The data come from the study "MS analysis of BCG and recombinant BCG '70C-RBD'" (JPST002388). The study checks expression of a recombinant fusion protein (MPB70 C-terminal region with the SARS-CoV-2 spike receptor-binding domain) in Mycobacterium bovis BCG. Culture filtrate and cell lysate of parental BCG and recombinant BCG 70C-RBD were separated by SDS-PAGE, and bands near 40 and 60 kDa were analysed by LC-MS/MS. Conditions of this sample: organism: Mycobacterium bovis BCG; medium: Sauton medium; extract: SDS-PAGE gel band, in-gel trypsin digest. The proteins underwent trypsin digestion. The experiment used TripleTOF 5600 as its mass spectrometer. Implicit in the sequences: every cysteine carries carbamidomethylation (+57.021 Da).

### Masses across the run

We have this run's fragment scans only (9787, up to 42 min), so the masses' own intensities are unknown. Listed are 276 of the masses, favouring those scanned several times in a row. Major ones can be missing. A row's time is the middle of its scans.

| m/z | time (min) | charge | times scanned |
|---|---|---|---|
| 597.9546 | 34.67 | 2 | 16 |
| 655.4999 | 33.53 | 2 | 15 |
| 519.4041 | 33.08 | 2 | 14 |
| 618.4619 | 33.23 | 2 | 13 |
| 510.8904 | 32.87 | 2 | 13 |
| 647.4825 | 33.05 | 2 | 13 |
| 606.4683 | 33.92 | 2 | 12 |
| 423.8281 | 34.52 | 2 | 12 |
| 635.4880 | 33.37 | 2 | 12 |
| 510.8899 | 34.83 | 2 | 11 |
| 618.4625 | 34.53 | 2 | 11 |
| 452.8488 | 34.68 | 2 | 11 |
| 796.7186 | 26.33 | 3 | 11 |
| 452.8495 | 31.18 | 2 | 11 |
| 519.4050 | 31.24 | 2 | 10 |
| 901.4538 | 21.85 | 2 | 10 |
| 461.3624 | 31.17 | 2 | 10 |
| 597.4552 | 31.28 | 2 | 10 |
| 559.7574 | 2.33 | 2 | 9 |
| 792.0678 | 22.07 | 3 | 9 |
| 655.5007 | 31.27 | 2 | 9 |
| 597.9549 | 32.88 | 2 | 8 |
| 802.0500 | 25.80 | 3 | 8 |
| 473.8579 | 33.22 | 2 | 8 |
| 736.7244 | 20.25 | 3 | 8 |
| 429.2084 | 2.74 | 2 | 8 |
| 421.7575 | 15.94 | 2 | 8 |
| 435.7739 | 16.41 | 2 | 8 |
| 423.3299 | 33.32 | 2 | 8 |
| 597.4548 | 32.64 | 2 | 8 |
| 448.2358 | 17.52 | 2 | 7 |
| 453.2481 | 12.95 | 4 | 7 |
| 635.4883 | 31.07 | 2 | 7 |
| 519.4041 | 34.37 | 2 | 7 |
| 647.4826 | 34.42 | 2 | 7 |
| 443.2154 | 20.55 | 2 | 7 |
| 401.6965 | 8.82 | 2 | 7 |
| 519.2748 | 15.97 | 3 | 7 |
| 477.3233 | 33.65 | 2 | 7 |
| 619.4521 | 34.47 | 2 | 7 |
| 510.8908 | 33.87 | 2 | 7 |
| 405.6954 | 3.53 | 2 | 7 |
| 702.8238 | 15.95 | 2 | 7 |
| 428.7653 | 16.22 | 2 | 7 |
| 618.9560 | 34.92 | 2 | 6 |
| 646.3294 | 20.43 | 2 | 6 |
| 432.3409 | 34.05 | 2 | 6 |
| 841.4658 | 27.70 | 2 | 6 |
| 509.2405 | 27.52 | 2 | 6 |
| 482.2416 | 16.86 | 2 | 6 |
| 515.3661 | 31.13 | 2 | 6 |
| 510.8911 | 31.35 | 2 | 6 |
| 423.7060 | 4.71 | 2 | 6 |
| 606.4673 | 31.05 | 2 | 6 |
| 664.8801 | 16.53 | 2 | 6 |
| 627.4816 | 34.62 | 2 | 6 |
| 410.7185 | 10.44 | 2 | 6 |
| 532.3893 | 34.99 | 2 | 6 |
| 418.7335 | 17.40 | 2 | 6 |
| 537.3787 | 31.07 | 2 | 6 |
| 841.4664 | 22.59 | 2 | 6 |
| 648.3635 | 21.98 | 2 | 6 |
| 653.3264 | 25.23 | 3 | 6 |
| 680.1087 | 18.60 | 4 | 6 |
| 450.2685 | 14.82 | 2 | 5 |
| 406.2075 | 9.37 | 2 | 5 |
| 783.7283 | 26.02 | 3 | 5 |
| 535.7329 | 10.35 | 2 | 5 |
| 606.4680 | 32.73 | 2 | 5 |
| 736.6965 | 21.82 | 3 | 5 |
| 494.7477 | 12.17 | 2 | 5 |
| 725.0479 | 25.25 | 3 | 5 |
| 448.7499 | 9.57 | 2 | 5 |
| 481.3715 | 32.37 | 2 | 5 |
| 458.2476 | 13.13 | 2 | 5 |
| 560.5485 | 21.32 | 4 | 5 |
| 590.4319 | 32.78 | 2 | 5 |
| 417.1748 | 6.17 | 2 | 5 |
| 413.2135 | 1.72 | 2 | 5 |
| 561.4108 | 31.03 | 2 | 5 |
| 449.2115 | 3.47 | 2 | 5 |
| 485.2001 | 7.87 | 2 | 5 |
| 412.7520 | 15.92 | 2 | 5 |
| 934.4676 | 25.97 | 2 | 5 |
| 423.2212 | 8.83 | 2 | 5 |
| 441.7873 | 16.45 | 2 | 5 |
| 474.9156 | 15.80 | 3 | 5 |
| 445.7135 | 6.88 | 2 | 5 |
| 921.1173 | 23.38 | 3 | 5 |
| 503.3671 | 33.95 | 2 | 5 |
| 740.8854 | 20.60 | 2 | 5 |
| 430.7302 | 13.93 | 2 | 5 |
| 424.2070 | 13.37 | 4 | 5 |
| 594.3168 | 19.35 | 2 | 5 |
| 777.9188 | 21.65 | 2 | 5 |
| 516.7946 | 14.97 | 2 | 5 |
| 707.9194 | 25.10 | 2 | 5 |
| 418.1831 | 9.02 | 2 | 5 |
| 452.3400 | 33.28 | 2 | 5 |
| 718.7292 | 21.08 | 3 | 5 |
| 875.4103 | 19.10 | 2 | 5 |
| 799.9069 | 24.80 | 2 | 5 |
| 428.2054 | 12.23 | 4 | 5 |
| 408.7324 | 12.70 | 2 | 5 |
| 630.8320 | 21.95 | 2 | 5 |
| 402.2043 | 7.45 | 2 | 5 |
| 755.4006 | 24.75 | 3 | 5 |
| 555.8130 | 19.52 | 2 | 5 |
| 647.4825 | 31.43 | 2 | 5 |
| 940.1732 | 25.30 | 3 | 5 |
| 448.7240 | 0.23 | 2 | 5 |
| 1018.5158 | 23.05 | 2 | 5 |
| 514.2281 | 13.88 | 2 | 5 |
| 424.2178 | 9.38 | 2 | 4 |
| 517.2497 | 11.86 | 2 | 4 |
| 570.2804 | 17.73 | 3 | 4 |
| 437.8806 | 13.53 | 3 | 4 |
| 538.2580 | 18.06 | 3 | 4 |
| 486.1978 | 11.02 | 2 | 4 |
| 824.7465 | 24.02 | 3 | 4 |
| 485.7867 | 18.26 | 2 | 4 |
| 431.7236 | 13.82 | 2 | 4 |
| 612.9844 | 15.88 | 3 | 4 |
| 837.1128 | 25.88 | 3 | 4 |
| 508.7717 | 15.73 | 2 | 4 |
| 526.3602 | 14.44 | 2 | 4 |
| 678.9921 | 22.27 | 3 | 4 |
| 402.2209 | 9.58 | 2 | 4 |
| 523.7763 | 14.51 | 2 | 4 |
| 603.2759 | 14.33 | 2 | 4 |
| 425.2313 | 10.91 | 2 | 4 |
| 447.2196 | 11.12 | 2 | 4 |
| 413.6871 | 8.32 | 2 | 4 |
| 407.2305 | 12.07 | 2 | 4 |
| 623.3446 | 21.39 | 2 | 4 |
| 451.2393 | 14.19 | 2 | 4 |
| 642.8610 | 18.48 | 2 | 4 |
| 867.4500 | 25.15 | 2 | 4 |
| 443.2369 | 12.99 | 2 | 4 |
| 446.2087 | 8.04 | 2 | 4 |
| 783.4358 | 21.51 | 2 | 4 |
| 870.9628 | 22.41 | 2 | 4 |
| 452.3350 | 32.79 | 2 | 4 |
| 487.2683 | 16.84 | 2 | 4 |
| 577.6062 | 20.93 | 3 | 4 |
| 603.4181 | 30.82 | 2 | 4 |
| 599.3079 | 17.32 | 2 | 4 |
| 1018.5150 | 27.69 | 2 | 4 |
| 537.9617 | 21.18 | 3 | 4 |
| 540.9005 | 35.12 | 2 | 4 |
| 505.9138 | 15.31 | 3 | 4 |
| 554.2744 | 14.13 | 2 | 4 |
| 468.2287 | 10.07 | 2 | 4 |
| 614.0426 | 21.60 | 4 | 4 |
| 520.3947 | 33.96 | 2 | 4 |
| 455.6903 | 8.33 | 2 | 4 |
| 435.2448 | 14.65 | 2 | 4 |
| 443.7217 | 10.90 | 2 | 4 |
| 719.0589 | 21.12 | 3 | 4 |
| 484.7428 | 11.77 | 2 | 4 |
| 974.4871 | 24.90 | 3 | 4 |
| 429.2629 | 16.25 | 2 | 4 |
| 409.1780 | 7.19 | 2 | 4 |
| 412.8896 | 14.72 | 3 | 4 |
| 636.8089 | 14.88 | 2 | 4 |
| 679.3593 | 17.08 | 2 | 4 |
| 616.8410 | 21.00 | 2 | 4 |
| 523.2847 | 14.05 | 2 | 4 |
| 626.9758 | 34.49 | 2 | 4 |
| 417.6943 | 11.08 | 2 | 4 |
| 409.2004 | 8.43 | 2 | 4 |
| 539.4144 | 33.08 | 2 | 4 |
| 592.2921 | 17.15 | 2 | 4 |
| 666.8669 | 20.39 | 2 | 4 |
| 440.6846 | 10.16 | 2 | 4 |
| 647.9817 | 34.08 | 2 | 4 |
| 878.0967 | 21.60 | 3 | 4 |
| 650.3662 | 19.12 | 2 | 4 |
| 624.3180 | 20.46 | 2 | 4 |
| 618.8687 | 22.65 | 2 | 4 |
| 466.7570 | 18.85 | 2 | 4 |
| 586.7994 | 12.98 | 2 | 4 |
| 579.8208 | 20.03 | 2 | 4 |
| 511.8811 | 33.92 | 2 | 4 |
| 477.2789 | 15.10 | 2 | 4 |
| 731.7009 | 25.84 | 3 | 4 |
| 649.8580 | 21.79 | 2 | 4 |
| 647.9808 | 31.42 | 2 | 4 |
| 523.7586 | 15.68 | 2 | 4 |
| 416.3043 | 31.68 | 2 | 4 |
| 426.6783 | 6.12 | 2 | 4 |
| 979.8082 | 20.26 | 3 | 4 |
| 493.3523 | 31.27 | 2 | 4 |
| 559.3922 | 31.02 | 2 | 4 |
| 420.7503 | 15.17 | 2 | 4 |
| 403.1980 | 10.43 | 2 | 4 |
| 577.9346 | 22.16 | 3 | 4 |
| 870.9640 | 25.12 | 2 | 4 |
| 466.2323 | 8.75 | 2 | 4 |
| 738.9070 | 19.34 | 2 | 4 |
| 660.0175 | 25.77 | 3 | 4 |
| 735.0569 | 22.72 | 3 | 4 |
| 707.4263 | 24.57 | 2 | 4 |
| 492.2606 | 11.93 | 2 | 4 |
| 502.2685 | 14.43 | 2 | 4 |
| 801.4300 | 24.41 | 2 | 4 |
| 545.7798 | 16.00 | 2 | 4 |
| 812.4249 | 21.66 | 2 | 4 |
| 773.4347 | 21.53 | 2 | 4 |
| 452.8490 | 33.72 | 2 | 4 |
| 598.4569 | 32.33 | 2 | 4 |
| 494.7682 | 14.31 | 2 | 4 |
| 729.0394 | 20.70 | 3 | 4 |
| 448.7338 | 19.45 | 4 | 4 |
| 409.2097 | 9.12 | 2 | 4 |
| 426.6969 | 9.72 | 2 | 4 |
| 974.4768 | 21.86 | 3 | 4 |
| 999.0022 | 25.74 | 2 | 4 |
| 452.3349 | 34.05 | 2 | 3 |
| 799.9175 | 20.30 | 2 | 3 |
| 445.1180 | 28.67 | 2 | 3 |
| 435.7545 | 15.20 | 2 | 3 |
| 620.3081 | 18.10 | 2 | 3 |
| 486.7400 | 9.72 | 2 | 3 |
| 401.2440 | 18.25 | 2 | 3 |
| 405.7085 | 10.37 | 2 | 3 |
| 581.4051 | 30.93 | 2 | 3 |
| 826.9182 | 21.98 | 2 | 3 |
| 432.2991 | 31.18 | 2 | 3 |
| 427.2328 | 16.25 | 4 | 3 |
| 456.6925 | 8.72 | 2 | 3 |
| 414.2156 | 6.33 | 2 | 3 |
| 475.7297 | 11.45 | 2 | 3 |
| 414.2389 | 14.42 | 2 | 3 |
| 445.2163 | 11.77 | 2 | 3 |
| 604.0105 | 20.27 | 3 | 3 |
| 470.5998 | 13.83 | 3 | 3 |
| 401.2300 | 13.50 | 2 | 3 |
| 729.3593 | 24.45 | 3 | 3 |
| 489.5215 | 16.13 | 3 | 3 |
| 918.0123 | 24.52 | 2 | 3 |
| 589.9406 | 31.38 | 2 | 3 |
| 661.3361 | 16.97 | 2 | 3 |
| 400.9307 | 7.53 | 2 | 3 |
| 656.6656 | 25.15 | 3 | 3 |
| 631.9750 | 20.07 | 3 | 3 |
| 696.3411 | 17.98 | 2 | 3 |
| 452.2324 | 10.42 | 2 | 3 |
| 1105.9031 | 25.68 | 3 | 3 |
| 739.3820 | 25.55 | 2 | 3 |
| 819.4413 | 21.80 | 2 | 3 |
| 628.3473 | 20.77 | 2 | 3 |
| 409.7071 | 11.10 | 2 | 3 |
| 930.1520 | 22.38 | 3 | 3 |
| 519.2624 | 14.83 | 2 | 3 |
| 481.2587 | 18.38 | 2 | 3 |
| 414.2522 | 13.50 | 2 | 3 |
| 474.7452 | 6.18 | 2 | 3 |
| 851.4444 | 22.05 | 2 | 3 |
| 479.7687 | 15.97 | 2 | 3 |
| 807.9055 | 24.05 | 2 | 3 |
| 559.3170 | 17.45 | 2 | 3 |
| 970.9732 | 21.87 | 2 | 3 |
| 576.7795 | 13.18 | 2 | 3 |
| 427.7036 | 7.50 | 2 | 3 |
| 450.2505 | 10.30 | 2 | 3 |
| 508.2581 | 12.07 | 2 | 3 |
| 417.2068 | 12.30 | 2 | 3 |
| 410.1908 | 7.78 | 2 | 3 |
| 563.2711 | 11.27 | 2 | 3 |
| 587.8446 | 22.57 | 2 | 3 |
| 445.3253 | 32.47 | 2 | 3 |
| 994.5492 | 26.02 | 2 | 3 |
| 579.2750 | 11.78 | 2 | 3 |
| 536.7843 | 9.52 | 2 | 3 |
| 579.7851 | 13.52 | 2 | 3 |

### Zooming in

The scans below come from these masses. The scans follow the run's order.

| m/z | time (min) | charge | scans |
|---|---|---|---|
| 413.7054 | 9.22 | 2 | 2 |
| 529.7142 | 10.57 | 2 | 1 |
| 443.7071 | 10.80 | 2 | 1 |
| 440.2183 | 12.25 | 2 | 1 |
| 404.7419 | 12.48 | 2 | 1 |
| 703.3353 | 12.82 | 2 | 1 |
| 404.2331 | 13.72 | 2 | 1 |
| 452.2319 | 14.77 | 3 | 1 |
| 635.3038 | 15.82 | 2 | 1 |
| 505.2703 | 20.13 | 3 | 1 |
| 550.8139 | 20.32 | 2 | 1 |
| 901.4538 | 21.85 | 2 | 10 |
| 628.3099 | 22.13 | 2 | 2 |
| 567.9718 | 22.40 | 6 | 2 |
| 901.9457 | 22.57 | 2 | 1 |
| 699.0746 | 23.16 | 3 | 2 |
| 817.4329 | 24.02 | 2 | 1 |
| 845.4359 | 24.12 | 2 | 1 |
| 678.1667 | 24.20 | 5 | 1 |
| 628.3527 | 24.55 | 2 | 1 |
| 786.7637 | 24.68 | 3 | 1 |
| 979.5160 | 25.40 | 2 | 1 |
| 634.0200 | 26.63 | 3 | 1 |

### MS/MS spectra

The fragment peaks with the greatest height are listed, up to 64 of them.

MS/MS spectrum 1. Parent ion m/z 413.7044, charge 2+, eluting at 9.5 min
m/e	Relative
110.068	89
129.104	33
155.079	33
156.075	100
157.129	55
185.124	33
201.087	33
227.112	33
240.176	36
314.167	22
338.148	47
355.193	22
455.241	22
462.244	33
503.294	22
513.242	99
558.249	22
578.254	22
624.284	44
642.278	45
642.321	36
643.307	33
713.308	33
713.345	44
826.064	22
Peak identities: y_1 156.075 | y_2 227.112 | y_5 513.242 | y_6 642.278 | y_7 713.308 | b_2 185.124 | b_3 314.167 | y_3-NH3 338.148 | y_6-H2O 624.284 | a_2 157.129 | int AE 201.087 | imm(H) 110.068
Candidates:
- LAEASQAH	firm

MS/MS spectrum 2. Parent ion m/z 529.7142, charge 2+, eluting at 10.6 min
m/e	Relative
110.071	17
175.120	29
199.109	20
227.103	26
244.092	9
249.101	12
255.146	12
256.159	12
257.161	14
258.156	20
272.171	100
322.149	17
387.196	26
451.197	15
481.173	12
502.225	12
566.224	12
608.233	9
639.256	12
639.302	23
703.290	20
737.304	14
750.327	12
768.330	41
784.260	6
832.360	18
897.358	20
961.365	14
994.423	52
Peak identities: y_1 175.120 | y_2 322.149 | y_3 451.197 | y_4 566.224 | y_5 703.290 | y_7 961.365 | b_2 227.103 | b_5 608.233 | y_2-CH4SO 258.156 | y_3-CH4SO 387.196 | y_4-CH4SO 502.225 | y_6-CH4SO 768.330 | y_7-CH4SO 897.358 | a_2 199.109 | imm(H) 110.071
Candidates:
- PEEHDEM[Oxidation]R	firm

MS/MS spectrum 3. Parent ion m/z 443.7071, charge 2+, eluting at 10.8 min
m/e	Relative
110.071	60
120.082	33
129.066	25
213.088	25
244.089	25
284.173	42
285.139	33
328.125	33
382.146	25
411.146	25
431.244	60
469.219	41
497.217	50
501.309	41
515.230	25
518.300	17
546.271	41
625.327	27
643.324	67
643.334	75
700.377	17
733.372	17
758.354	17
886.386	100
Peak identities: y_2 284.173 | y_3 431.244 | y_4 546.271 | y_5 643.324 | y_6 758.354 | b_2 129.066 | b_3 244.089 | int DP 213.088 | int FH 285.139 | int PDFH 497.217 | imm(H) 110.071 | imm(F) 120.082
Candidates:
- GADPDFHK	firm

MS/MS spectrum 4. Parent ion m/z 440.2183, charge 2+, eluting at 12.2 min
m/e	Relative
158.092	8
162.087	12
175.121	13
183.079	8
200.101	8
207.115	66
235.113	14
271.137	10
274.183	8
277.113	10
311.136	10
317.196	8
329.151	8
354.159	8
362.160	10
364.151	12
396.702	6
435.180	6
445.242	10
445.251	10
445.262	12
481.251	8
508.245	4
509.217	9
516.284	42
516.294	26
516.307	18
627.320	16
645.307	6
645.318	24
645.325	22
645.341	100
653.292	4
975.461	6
Peak identities: y_1 175.121 | y_3 317.196 | y_4 445.251 | y_5 516.284 | y_6 645.325 | y_7^2+ 396.702 | b_2 235.113 | b_3 364.151 | b_4 435.180 | y_1-NH3 158.092 | y_6-H2O 627.320 | a_2 207.115 | int AQ 200.101 | int AQA 271.137 | int FE 277.113
Candidates:
- SFEAQAAR	firm

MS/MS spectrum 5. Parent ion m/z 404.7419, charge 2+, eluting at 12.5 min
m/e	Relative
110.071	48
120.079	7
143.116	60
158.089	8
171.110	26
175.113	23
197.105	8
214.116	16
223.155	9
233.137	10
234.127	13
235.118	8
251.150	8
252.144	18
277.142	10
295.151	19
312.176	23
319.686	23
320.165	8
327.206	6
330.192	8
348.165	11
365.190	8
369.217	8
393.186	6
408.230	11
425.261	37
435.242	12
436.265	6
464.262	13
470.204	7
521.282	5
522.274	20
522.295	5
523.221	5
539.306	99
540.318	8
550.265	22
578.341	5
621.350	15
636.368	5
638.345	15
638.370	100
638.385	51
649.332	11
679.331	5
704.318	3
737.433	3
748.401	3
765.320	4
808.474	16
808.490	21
Peak identities: y_1 175.113 | y_2 312.176 | y_3 425.261 | y_4 539.306 | y_5 638.370 | y_5^2+ 319.686 | y_6 737.433 | y_6^2+ 369.217 | b_2 171.110 | y_1-NH3 158.089 | y_2-NH3 295.151 | y_3-NH3 408.230 | y_4-H2O 521.282 | y_4-NH3 522.274 | y_5-NH3 621.350 | a_2 143.116 | parent 808.474 | int VN 214.116 | int LH-CO 223.155 | int LH 251.150 | int NLH 365.190 | int VNLH 464.262 | imm(H) 110.071 | y_4 13C 540.318
Candidates:
- AVVNLHR	firm

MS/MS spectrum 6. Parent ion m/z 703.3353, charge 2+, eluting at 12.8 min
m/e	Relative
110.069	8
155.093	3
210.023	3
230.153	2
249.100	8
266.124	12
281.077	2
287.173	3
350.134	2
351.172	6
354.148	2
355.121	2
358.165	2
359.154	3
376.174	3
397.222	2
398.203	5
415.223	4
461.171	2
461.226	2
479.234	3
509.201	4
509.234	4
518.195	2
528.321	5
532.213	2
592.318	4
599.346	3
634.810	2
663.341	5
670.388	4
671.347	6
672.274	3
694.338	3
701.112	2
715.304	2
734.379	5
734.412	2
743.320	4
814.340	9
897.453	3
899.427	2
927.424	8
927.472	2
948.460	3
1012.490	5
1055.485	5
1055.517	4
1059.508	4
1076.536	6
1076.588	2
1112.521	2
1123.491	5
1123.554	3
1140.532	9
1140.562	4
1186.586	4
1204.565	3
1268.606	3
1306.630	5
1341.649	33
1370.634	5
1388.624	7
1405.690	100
Peak identities: y_3 351.172 | y_4 479.234 | y_5 592.318 | y_6 663.341 | y_7 734.379 | y_8 897.453 | y_9 1012.490 | y_10 1140.532 | y_11 1268.606 | y_11^2+ 634.810 | b_2 266.124 | b_4 509.201 | b_5 672.274 | b_6 743.320 | b_7 814.340 | b_8 927.424 | b_9 1055.485 | b_10 1112.521 | y_2-CH4SO 230.153 | y_3-CH4SO 287.173 | y_4-H2O 461.226 | y_5-CH4SO 528.321 | y_6-CH4SO 599.346 | y_7-CH4SO 670.388 | y_10-CH4SO 1076.536 | y_10-NH3 1123.491 | b_2-NH3 249.100 | b_3-H2O 376.174 | a_8 899.427 | parent-H2O^2+ 694.338 | int DYA 350.134 | imm(H) 110.069
Candidates:
- HQQDYAALQGM[Oxidation]K	good

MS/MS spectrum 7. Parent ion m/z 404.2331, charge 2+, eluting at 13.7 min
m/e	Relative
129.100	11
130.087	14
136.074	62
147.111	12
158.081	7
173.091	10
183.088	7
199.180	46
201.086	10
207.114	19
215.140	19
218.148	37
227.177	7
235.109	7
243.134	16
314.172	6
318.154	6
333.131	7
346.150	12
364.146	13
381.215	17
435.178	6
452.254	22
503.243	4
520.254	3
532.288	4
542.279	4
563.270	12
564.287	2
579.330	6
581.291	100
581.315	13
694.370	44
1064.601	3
Peak identities: y_1 147.111 | y_2 218.148 | y_3 381.215 | y_4 452.254 | y_5 581.291 | y_6 694.370 | b_2 227.177 | y_1-H2O 129.100 | y_1-NH3 130.087 | y_5-H2O 563.270 | y_5-NH3 564.287 | a_2 199.180 | int EA-CO 173.091 | int EA 201.086 | int AY-CO 207.114 | int IE-CO 215.140 | int AY 235.109 | int IE 243.134 | int IEA 314.172 | int EAY 364.146 | imm(Y) 136.074
Candidates:
- IIEAYAK	firm

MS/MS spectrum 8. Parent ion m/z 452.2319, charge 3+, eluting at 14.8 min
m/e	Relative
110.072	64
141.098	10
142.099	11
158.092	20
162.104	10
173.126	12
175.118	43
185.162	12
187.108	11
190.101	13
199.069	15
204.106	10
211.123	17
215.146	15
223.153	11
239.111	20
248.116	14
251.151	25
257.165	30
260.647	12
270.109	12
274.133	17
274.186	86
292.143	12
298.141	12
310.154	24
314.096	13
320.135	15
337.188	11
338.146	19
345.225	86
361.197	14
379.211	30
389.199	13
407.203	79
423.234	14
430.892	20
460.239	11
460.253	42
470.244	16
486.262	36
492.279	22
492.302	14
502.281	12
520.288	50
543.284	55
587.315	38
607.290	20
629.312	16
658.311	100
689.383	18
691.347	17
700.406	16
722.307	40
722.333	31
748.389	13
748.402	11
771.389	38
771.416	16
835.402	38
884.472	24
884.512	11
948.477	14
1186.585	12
Peak identities: y_1 175.118 | y_2 274.186 | y_3 345.225 | y_4 460.253 | y_5 607.290 | y_6 722.307 | y_7 835.402 | y_8 948.477 | y_9^2+ 543.284 | y_10 1186.585 | y_11^2+ 629.312 | b_4 407.203 | b_4^2+ 204.106 | b_5 520.288 | b_5^2+ 260.647 | b_7 748.402 | y_1-NH3 158.092 | y_2-NH3 257.165 | y_6-CH4SO 658.311 | y_7-CH4SO 771.389 | y_8-CH4SO 884.472 | b_4-H2O 389.199 | b_5-H2O 502.281 | a_2 141.098 | a_4 379.211 | parent-CH4SO^3+ 430.892 | int TH-CO 211.123 | int HL-CO 223.153 | int TH 239.111 | int HL 251.151 | int ATH-H2O 292.143 | int ATH 310.154 | int ATHL 423.234 | imm(H) 110.072
Candidates:
- PATHLIDM[Oxidation]DAVR	firm

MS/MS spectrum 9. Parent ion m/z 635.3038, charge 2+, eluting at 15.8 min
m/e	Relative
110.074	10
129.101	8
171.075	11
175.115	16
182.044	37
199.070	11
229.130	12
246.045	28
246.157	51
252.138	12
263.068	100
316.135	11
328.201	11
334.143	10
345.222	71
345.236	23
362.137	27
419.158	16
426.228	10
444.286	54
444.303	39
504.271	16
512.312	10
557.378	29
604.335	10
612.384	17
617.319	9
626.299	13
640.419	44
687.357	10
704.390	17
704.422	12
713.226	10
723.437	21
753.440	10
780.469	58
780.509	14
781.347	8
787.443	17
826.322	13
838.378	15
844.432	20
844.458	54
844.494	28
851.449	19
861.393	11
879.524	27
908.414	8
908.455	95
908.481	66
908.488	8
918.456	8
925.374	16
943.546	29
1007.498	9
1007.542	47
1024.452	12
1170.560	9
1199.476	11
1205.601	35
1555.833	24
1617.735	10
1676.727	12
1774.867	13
Peak identities: y_1 175.115 | y_2 246.157 | y_3 345.222 | y_4 444.286 | y_5 557.378 | y_7 851.449 | y_7^2+ 426.228 | y_8 908.481 | y_9 1007.542 | y_9^2+ 504.271 | b_2 263.068 | b_3 362.137 | b_4 419.158 | b_6 713.226 | b_7 826.322 | b_8 925.374 | b_9 1024.452 | y_2-NH3 229.130 | y_3-NH3 328.201 | b_2-CH4SO 199.070 | b_8-CH4SO 861.393 | a_3 334.143 | parent-H2O^2+ 626.299
Candidates:
- DM[Oxidation]VGMM[Dioxidation]IVVAR	tentative
- DM[Oxidation]VGM[Dioxidation]MIVVAR	speculative
The site of the modification is ambiguous.

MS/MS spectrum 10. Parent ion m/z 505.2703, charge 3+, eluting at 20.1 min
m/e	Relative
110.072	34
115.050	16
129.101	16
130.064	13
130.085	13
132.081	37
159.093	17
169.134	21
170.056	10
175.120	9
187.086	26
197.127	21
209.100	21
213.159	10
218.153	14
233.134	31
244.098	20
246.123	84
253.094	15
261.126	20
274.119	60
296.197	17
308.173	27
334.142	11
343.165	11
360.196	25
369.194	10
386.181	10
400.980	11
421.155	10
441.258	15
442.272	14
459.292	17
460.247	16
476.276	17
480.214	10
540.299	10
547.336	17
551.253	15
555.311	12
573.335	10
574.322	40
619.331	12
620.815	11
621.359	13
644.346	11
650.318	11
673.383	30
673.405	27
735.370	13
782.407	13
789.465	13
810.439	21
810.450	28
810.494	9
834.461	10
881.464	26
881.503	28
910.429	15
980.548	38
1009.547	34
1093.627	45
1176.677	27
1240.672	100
Peak identities: y_2 218.153 | y_4 459.292 | y_5 574.322 | y_6 673.383 | y_7 810.450 | y_8 881.503 | y_8^2+ 441.258 | y_9 980.548 | y_10 1093.627 | y_10^2+ 547.336 | y_11 1240.672 | y_11^2+ 620.815 | b_2 274.119 | b_3 421.155 | y_1-H2O 129.101 | y_1-NH3 130.085 | y_4-NH3 442.272 | y_11-CH4SO 1176.677 | a_2 246.123 | int AH 209.100 | int LV 213.159 | int M[Oxidation]L-CO 233.134 | int DQ 244.098 | int M[Oxidation]L 261.126 | int VAH 308.173 | int VDQ 343.165 | int M[Oxidation]LV 360.196 | int HVDQ 480.214 | imm(H) 110.072 | imm(W) 159.093
Candidates:
- SWM[Oxidation]LVAHVDQLAK	good

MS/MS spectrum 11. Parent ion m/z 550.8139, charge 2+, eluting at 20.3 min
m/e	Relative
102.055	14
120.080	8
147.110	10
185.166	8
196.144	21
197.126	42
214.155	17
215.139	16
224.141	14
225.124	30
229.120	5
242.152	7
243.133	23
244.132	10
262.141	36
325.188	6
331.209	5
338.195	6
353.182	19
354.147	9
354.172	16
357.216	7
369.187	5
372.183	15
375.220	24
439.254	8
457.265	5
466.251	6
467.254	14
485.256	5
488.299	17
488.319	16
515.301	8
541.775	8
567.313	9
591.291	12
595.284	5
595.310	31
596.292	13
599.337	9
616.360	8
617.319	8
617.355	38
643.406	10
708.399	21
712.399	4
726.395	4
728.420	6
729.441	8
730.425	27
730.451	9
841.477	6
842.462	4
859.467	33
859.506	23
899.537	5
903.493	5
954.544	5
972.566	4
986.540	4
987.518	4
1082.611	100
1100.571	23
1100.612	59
Peak identities: y_1 147.110 | y_2 262.141 | y_3 375.220 | y_4 488.299 | y_5 617.355 | y_6 730.425 | y_7 859.467 | y_8 972.566 | b_2 242.152 | b_6 726.395 | b_8 954.544 | y_2-H2O 244.132 | y_3-H2O 357.216 | y_5-H2O 599.337 | y_6-H2O 712.399 | y_7-H2O 841.477 | y_7-NH3 842.462 | b_2-H2O 224.141 | b_2-NH3 225.124 | b_3-H2O 353.182 | b_3-NH3 354.172 | b_4-H2O 466.251 | b_4-NH3 467.254 | b_5-H2O 595.310 | b_5-NH3 596.292 | b_6-H2O 708.399 | a_2 214.155 | parent 1100.612 | int IE-CO 215.139 | int ID 229.120 | int IE 243.133 | int IELE 485.256 | imm(E) 102.055
Candidates:
- QIELEIIDK	firm

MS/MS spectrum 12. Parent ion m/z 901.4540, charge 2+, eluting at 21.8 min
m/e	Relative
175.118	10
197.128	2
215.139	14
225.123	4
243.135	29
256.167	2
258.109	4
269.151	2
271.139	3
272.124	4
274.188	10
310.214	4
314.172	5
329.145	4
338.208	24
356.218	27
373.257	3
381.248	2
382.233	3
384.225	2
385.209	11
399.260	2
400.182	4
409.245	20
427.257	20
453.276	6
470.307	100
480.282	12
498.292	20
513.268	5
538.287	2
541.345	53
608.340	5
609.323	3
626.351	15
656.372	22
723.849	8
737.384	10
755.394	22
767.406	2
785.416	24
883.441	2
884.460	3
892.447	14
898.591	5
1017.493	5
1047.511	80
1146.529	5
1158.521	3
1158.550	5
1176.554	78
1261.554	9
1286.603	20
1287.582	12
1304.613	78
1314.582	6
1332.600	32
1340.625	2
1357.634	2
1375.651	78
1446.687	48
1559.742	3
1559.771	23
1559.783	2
Peak identities: y_1 175.118 | y_2 274.188 | y_3 373.257 | y_4 470.307 | y_5 541.345 | y_6 656.372 | y_7 785.416 | y_9 1047.511 | y_10 1176.554 | y_11 1304.613 | y_12 1375.651 | y_13 1446.687 | y_13^2+ 723.849 | y_14 1559.771 | b_2 243.135 | b_3 356.218 | b_4 427.257 | b_5 498.292 | b_6 626.351 | b_7 755.394 | b_9 1017.493 | b_10 1146.529 | b_11 1261.554 | b_12 1332.600 | y_7-H2O 767.406 | y_10-H2O 1158.550 | y_11-H2O 1286.603 | y_11-NH3 1287.582 | y_12-H2O 1357.634 | b_2-H2O 225.123 | b_3-H2O 338.208 | b_4-H2O 409.245 | b_5-H2O 480.282 | b_6-H2O 608.340 | b_6-NH3 609.323 | b_7-H2O 737.384 | b_8-H2O 884.460 | b_12-H2O 1314.582 | a_2 215.139 | a_4 399.260 | parent-H2O^2+ 892.447 | int PV 197.128 | int LAA 256.167 | int QE 258.109 | int AAQ 271.139 | int AQE 329.145 | int LAAQ 384.225 | int AAQE 400.182
Candidates:
- ELLAAQEFDEDAPVVR	firm

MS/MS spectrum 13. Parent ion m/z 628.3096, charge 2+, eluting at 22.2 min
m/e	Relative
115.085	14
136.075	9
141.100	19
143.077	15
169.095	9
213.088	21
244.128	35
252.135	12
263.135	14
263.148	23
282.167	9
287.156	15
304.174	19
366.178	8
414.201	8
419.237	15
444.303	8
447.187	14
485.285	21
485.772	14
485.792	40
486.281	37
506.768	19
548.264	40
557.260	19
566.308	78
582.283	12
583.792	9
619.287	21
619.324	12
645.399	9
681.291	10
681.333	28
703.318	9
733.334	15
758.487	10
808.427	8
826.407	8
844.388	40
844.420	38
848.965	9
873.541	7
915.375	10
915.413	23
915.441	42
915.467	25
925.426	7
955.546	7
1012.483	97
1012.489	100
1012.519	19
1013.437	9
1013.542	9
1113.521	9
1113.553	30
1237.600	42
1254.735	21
Peak identities: y_2 263.135 | y_3 419.237 | y_4 566.308 | y_5 681.333 | y_6 844.388 | y_7 915.441 | y_8 1012.489 | y_9 1113.521 | y_9^2+ 557.260 | b_2 143.077 | b_3 244.128 | y_6-H2O 826.407 | y_6-NH3^2+ 414.201 | y_9-H2O^2+ 548.264 | y_10-H2O^2+ 583.792 | a_2 115.085 | parent-H2O^2+ 619.287 | int PA-CO 141.100 | int PA 169.095 | int FR 304.174 | int PAYD 447.187 | imm(Y) 136.075
Candidates:
- AATPAYDFRPF	firm

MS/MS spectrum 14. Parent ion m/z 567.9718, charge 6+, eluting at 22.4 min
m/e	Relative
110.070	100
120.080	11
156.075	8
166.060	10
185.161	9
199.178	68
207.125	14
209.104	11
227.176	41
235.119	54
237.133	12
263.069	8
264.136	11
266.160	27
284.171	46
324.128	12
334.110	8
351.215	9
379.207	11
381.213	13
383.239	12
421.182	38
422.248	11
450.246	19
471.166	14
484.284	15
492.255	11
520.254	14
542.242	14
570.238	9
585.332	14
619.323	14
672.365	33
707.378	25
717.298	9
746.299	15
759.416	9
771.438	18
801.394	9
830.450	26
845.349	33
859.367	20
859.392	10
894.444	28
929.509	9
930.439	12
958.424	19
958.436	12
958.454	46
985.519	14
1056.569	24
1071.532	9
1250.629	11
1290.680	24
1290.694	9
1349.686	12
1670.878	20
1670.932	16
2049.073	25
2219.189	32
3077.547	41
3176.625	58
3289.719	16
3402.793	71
Peak identities: y_2 284.171 | y_3 383.239 | y_4 484.284 | y_5 585.332 | y_6 672.365 | y_7 771.438 | y_9 985.519 | y_10 1056.569 | y_12 1290.680 | y_16 1670.878 | y_20 2049.073 | y_21^3+ 707.378 | y_22 2219.189 | y_30 3077.547 | y_31 3176.625 | y_32 3289.719 | b_2 227.176 | b_10 1071.532 | y_2-H2O 266.160 | a_2 199.178 | parent 3402.793 | int HP-CO 207.125 | int AH 209.104 | int HP 235.119 | int VH 237.133 | int DM[Oxidation] 263.069 | int HAD 324.128 | int DM[Oxidation]A 334.110 | int AGLH 379.207 | int PSPV 381.213 | int PHAD 421.182 | int DM[Oxidation]AH 471.166 | int PHADV 520.254 | int PHADVV 619.323 | imm(H) 110.070 | imm(F) 120.080
Candidates:
- LLVDM[Oxidation]AHFAGLVAAGLHPSPVPHADVVSTTVHK	firm

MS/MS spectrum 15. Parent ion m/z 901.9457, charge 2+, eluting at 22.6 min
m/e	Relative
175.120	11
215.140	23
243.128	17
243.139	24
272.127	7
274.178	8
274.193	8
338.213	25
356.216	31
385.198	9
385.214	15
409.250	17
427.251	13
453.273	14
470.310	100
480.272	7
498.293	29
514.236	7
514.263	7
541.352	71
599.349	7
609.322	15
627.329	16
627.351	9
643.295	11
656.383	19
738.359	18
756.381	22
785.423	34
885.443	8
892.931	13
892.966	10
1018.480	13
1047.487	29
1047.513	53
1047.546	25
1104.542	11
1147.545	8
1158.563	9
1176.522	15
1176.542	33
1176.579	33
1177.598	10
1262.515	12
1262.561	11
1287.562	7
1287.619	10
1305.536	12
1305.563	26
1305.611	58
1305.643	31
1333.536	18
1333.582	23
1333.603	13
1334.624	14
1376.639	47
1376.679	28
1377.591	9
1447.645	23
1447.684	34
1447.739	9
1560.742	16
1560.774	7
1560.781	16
Compared with scan 12, the neutral mass is about 0.98 Da heavier. Recurring here: that scan's y_1, y_2, y_4, y_5, y_6, y_7, y_9 and y_10. Shifted by that mass: scan 12's b_6 to 627.329, b_7 to 756.381, b_9 to 1018.480, b_11 to 1262.561, b_12 to 1333.582.
Peak identities: y_1 175.120 | y_2 274.193 | y_4 470.310 | y_5 541.352 | y_6 656.383 | y_7 785.423 | y_9 1047.513 | y_10 1176.542 | y_11 1305.611 | y_12 1376.639 | y_13 1447.684 | y_14 1560.742 | b_2 243.139 | b_3 356.216 | b_4 427.251 | b_5 498.293 | b_6 627.329 | b_7 756.381 | b_9 1018.480 | b_10 1147.545 | b_11 1262.561 | b_12 1333.582 | y_4-NH3 453.273 | y_10-H2O 1158.563 | y_11-H2O 1287.562 | b_3-H2O 338.213 | b_4-H2O 409.250 | b_5-H2O 480.272 | b_6-H2O 609.322 | b_7-H2O 738.359 | b_8-H2O 885.443 | a_2 215.140 | a_6 599.349 | parent-H2O^2+ 892.931 | int AAQ[Deamidated] 272.127 | int LAAQ[Deamidated] 385.214
Candidates:
- ELLAAQ[Deamidated]EFDEDAPVVR	firm

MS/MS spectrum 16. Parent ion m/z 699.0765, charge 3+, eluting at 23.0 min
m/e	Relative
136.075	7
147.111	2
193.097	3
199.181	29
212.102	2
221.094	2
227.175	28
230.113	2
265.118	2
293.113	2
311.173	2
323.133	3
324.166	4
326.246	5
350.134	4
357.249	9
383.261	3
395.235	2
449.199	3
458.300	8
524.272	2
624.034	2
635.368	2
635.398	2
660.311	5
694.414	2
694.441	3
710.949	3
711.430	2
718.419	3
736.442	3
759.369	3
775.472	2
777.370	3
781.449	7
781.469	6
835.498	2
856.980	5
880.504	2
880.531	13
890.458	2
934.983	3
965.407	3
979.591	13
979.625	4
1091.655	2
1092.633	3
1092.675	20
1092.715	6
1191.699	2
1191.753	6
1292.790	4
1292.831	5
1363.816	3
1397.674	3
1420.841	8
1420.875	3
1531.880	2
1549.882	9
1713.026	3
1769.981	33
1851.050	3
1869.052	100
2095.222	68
Peak identities: y_1 147.111 | y_3 357.249 | y_4 458.300 | y_6 694.414 | y_7 781.449 | y_8 880.531 | y_9 979.591 | y_10 1092.675 | y_11 1191.753 | y_12 1292.790 | y_13 1363.816 | y_14 1420.841 | y_14^2+ 710.949 | y_15 1549.882 | y_15^2+ 775.472 | y_16 1713.026 | y_16^2+ 856.980 | y_17 1769.981 | y_18 1869.052 | b_2 227.175 | b_3 326.246 | b_4 383.261 | y_15-H2O 1531.880 | y_18-H2O 1851.050 | a_2 199.181 | parent 2095.222 | int GY-CO 193.097 | int GAT-H2O 212.102 | int GY 221.094 | int GAT 230.113 | int YE-CO 265.118 | int YE 293.113 | int VSH 324.166 | int GYE 350.134 | int VGYE 449.199 | imm(Y) 136.075
Candidates:
- IIVGYEGATVLVVSHVTPIK	firm

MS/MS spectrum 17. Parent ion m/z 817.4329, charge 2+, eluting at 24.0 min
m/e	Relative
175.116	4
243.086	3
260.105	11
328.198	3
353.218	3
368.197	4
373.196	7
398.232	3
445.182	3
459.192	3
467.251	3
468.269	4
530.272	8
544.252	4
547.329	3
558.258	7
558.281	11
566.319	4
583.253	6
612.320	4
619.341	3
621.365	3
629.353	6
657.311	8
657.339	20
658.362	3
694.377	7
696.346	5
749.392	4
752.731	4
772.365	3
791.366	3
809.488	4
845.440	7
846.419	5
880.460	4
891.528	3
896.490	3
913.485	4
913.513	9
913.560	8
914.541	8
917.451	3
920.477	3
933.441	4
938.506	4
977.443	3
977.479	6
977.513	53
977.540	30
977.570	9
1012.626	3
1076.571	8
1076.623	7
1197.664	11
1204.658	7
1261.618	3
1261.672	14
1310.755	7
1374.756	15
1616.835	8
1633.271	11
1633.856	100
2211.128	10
Peak identities: y_1 175.116 | y_4 583.253 | y_5 696.346 | y_7 880.460 | y_8 977.513 | y_9 1076.571 | y_11 1204.658 | y_12 1261.672 | y_13 1374.756 | b_2 260.105 | b_3 373.196 | b_6 558.281 | b_7 657.339 | b_10 938.506 | y_8-CH4SO 913.513 | y_9-NH3^2+ 530.272 | y_12-CH4SO 1197.664 | y_13-CH4SO 1310.755 | b_10-H2O 920.477 | parent 1633.856
Candidates:
- VCIGGAVPAILNFM[Oxidation]R	firm

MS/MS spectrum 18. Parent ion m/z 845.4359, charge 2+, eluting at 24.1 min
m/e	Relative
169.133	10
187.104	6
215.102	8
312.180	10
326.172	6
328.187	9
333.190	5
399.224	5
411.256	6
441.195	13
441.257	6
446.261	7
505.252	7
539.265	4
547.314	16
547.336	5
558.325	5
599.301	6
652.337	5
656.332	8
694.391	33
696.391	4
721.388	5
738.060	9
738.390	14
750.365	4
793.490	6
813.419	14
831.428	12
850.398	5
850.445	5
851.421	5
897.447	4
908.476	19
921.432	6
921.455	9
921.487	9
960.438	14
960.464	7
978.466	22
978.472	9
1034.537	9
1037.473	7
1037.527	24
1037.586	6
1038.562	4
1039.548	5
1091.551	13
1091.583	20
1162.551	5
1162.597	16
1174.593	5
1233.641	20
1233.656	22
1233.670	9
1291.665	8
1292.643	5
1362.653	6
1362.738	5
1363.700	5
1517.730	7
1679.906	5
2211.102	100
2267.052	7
Peak identities: y_2 312.180 | y_3 411.256 | y_4 558.325 | y_5 721.388 | y_6 850.398 | y_7 921.455 | y_8 1034.537 | y_9 1091.551 | y_10 1162.597 | y_11 1291.665 | y_12 1362.653 | y_13^2+ 738.390 | b_2 215.102 | b_3 328.187 | b_4 399.224 | b_6 599.301 | b_7 656.332 | a_2 187.104
Candidates:
- DVLAEAGLAEYFVHR	firm

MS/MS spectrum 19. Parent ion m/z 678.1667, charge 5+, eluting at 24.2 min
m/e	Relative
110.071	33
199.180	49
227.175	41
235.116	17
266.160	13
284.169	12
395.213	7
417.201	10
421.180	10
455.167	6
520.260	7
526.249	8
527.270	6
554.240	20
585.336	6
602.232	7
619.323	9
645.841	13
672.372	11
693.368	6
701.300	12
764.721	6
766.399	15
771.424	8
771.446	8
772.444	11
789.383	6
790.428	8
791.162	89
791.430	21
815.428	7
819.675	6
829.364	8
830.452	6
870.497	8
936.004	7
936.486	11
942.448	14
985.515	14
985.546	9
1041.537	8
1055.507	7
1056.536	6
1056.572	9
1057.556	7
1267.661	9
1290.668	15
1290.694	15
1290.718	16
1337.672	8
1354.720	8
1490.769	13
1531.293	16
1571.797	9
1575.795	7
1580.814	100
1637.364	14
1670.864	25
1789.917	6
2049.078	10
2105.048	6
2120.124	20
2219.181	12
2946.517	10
Compared with scan 14, the neutral mass is about 15.99 Da lighter. Shared peaks include that scan's y_5, y_6, y_7, y_10, y_12, y_16, y_20 and y_22.
Peak identities: y_2 284.169 | y_5 585.336 | y_6 672.372 | y_7 771.446 | y_8 870.497 | y_9 985.546 | y_10 1056.572 | y_12 1290.668 | y_12^2+ 645.841 | y_16 1670.864 | y_20 2049.078 | y_21 2120.124 | y_22 2219.181 | y_29 2946.517 | y_30^2+ 1531.293 | y_31^2+ 1580.814 | y_32^2+ 1637.364 | b_2 227.175 | b_10 1055.507 | b_12 1267.661 | b_16^2+ 790.428 | y_2-H2O 266.160 | y_10-NH3^2+ 520.260 | y_17-H2O 1789.917 | y_31-H2O^2+ 1571.797 | a_2 199.180 | int HP 235.116 | int PHAD 421.180 | int DMAH 455.167 | int PHADVV 619.323 | imm(H) 110.071
Candidates:
- LLVDMAHFAGLVAAGLHPSPVPHADVVSTTVHK	firm

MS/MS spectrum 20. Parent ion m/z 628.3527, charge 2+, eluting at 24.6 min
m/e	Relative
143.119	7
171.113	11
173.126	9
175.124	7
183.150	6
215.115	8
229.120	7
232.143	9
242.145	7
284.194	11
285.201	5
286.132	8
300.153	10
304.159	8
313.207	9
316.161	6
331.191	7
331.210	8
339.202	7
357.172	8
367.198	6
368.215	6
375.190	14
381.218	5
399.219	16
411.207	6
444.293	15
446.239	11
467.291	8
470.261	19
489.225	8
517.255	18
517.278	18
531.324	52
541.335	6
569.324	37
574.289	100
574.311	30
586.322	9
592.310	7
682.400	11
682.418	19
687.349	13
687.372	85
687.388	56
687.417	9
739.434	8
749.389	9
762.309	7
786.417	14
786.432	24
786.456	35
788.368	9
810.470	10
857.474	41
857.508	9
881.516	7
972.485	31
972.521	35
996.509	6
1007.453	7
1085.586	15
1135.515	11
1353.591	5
Peak identities: y_1 175.124 | y_2 304.159 | y_3 375.190 | y_4 446.239 | y_5 517.278 | y_6 574.289 | y_7 687.372 | y_8 786.456 | y_9 857.474 | y_10 972.521 | y_11 1085.586 | b_2 171.113 | b_3 284.194 | b_4 399.219 | b_5 470.261 | b_6 569.324 | b_7 682.418 | b_8 739.434 | b_9 810.470 | b_10 881.516 | b_4-H2O 381.218 | a_2 143.119 | a_6 541.335 | int LD 229.120 | int IGA 242.145 | int LDA 300.153
Candidates:
- GLLDAVIGAAAER	firm

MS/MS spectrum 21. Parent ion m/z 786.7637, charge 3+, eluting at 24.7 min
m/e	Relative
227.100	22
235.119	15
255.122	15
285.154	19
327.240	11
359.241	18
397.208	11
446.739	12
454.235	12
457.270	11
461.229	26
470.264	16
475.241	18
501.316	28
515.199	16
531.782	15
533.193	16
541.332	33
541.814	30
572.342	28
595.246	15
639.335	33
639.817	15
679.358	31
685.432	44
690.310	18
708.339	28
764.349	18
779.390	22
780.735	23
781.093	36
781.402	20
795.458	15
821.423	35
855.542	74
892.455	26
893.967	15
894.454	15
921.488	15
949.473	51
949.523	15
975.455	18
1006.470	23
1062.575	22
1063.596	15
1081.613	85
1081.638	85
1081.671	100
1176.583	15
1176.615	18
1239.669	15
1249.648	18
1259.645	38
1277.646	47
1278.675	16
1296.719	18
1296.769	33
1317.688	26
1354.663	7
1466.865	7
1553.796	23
Peak identities: y_3 359.241 | y_5 501.316 | y_6 572.342 | y_7 685.432 | y_9 855.542 | y_11 1081.638 | y_11^2+ 541.332 | y_13 1239.669 | y_14 1296.719 | y_16 1466.865 | b_2 235.119 | b_6 595.246 | b_7 708.339 | b_8 821.423 | b_9 892.455 | b_9^2+ 446.739 | b_10 949.473 | b_10^2+ 475.241 | b_11 1062.575 | b_11^2+ 531.782 | b_13 1176.615 | b_14 1277.646 | b_14^2+ 639.335 | b_19^2+ 893.967 | y_11-H2O 1063.596 | y_14-H2O 1278.675 | b_7-H2O 690.310 | b_14-H2O 1259.645 | a_10 921.488 | a_14 1249.648 | parent-H2O^3+ 780.735 | parent-NH3^3+ 781.093 | int PE 227.100 | int GIGG 285.154 | int PEGI 397.208 | b_19^2+ 13C 894.454
Candidates:
- PHSGTDLLAGIGGTPEGIIAAAAIR	firm

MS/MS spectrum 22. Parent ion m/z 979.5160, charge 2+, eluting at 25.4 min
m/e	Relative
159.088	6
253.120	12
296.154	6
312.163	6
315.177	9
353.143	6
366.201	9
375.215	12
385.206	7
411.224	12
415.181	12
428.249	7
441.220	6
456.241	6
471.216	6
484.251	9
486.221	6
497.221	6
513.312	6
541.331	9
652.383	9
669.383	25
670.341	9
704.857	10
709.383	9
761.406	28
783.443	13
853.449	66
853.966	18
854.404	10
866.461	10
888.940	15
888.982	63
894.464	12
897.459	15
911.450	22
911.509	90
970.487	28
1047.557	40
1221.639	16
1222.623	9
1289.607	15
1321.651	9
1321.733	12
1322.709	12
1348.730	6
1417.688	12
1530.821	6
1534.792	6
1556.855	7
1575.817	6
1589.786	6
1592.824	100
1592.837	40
Peak identities: y_2 253.120 | y_3 366.201 | y_10 1047.557 | y_13 1289.607 | y_14 1417.688 | y_15 1530.821 | b_3 315.177 | b_4 428.249 | b_5 541.331 | b_6 669.383 | b_8 783.443 | b_9 911.509 | b_12 1222.623 | b_13 1321.733 | b_16 1592.824 | b_4-NH3 411.224 | b_6-NH3 652.383 | b_7-NH3 709.383 | b_9-NH3 894.464 | b_16-NH3 1575.817 | parent-H2O^2+ 970.487 | int VDVA 385.206 | int DVAE 415.181
Candidates:
- LNSLLQGGQPVDVAEAIAY	firm

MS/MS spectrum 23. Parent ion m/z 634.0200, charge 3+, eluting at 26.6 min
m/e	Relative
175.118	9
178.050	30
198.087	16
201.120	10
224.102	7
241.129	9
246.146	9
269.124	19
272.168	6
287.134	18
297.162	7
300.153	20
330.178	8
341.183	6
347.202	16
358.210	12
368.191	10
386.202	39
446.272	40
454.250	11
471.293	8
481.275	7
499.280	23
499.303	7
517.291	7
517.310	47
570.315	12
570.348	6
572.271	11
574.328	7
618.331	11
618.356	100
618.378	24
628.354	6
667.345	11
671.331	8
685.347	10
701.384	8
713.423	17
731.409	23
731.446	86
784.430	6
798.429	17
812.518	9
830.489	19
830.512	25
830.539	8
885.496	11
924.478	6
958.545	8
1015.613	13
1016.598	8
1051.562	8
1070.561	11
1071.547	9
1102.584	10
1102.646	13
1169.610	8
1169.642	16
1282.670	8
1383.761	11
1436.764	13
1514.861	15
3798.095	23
Peak identities: y_1 175.118 | y_3 347.202 | y_4 446.272 | y_5 517.310 | y_6 618.356 | y_7 731.446 | y_8 830.512 | y_9 958.545 | y_10 1015.613 | y_11 1102.646 | y_14^2+ 701.384 | y_15 1514.861 | b_4 287.134 | b_5 386.202 | b_6 499.280 | b_7 570.315 | b_8 685.347 | b_9 798.429 | b_10 885.496 | b_12 1070.561 | b_13 1169.610 | b_14 1282.670 | b_15 1383.761 | y_3-NH3 330.178 | y_5-H2O 499.303 | y_7-H2O 713.423 | y_8-H2O 812.518 | b_3-H2O 198.087 | b_4-H2O 269.124 | b_5-H2O 368.191 | b_6-H2O 481.275 | b_8-H2O 667.345 | b_11-H2O 924.478 | b_16-H2O 1436.764 | a_5 358.210 | a_6 471.293 | parent-NH3^3+ 628.354 | int LS 201.120 | int IAD 300.153 | b_12 13C 1071.547
Candidates:
- GASAVIADLSGQVLTAVTAR	firm

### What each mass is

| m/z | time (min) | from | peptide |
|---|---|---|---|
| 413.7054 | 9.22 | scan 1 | LAEASQAH |
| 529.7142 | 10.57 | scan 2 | PEEHDEM[Oxidation]R |
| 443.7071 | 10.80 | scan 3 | GADPDFHK |
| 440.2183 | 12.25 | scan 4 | SFEAQAAR |
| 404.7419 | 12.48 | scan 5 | AVVNLHR |
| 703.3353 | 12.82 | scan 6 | HQQDYAALQGM[Oxidation]K |
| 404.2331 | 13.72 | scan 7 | IIEAYAK |
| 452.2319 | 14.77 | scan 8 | PATHLIDM[Oxidation]DAVR |
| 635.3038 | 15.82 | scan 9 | DM[Oxidation]VGMM[Dioxidation]IVVAR (site uncertain) |
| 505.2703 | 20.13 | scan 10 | SWM[Oxidation]LVAHVDQLAK |
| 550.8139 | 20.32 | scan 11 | QIELEIIDK |
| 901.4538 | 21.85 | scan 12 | ELLAAQEFDEDAPVVR |
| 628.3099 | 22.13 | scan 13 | AATPAYDFRPF |
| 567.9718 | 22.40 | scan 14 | LLVDM[Oxidation]AHFAGLVAAGLHPSPVPHADVVSTTVHK |
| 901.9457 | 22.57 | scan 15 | ELLAAQ[Deamidated]EFDEDAPVVR |
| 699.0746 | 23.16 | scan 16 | IIVGYEGATVLVVSHVTPIK |
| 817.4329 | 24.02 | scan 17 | VCIGGAVPAILNFM[Oxidation]R |
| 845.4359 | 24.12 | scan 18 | DVLAEAGLAEYFVHR |
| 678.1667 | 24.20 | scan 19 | LLVDMAHFAGLVAAGLHPSPVPHADVVSTTVHK |
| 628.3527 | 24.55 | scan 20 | GLLDAVIGAAAER |
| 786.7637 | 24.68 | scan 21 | PHSGTDLLAGIGGTPEGIIAAAAIR |
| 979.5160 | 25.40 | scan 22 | LNSLLQGGQPVDVAEAIAY |
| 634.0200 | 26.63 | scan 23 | GASAVIADLSGQVLTAVTAR |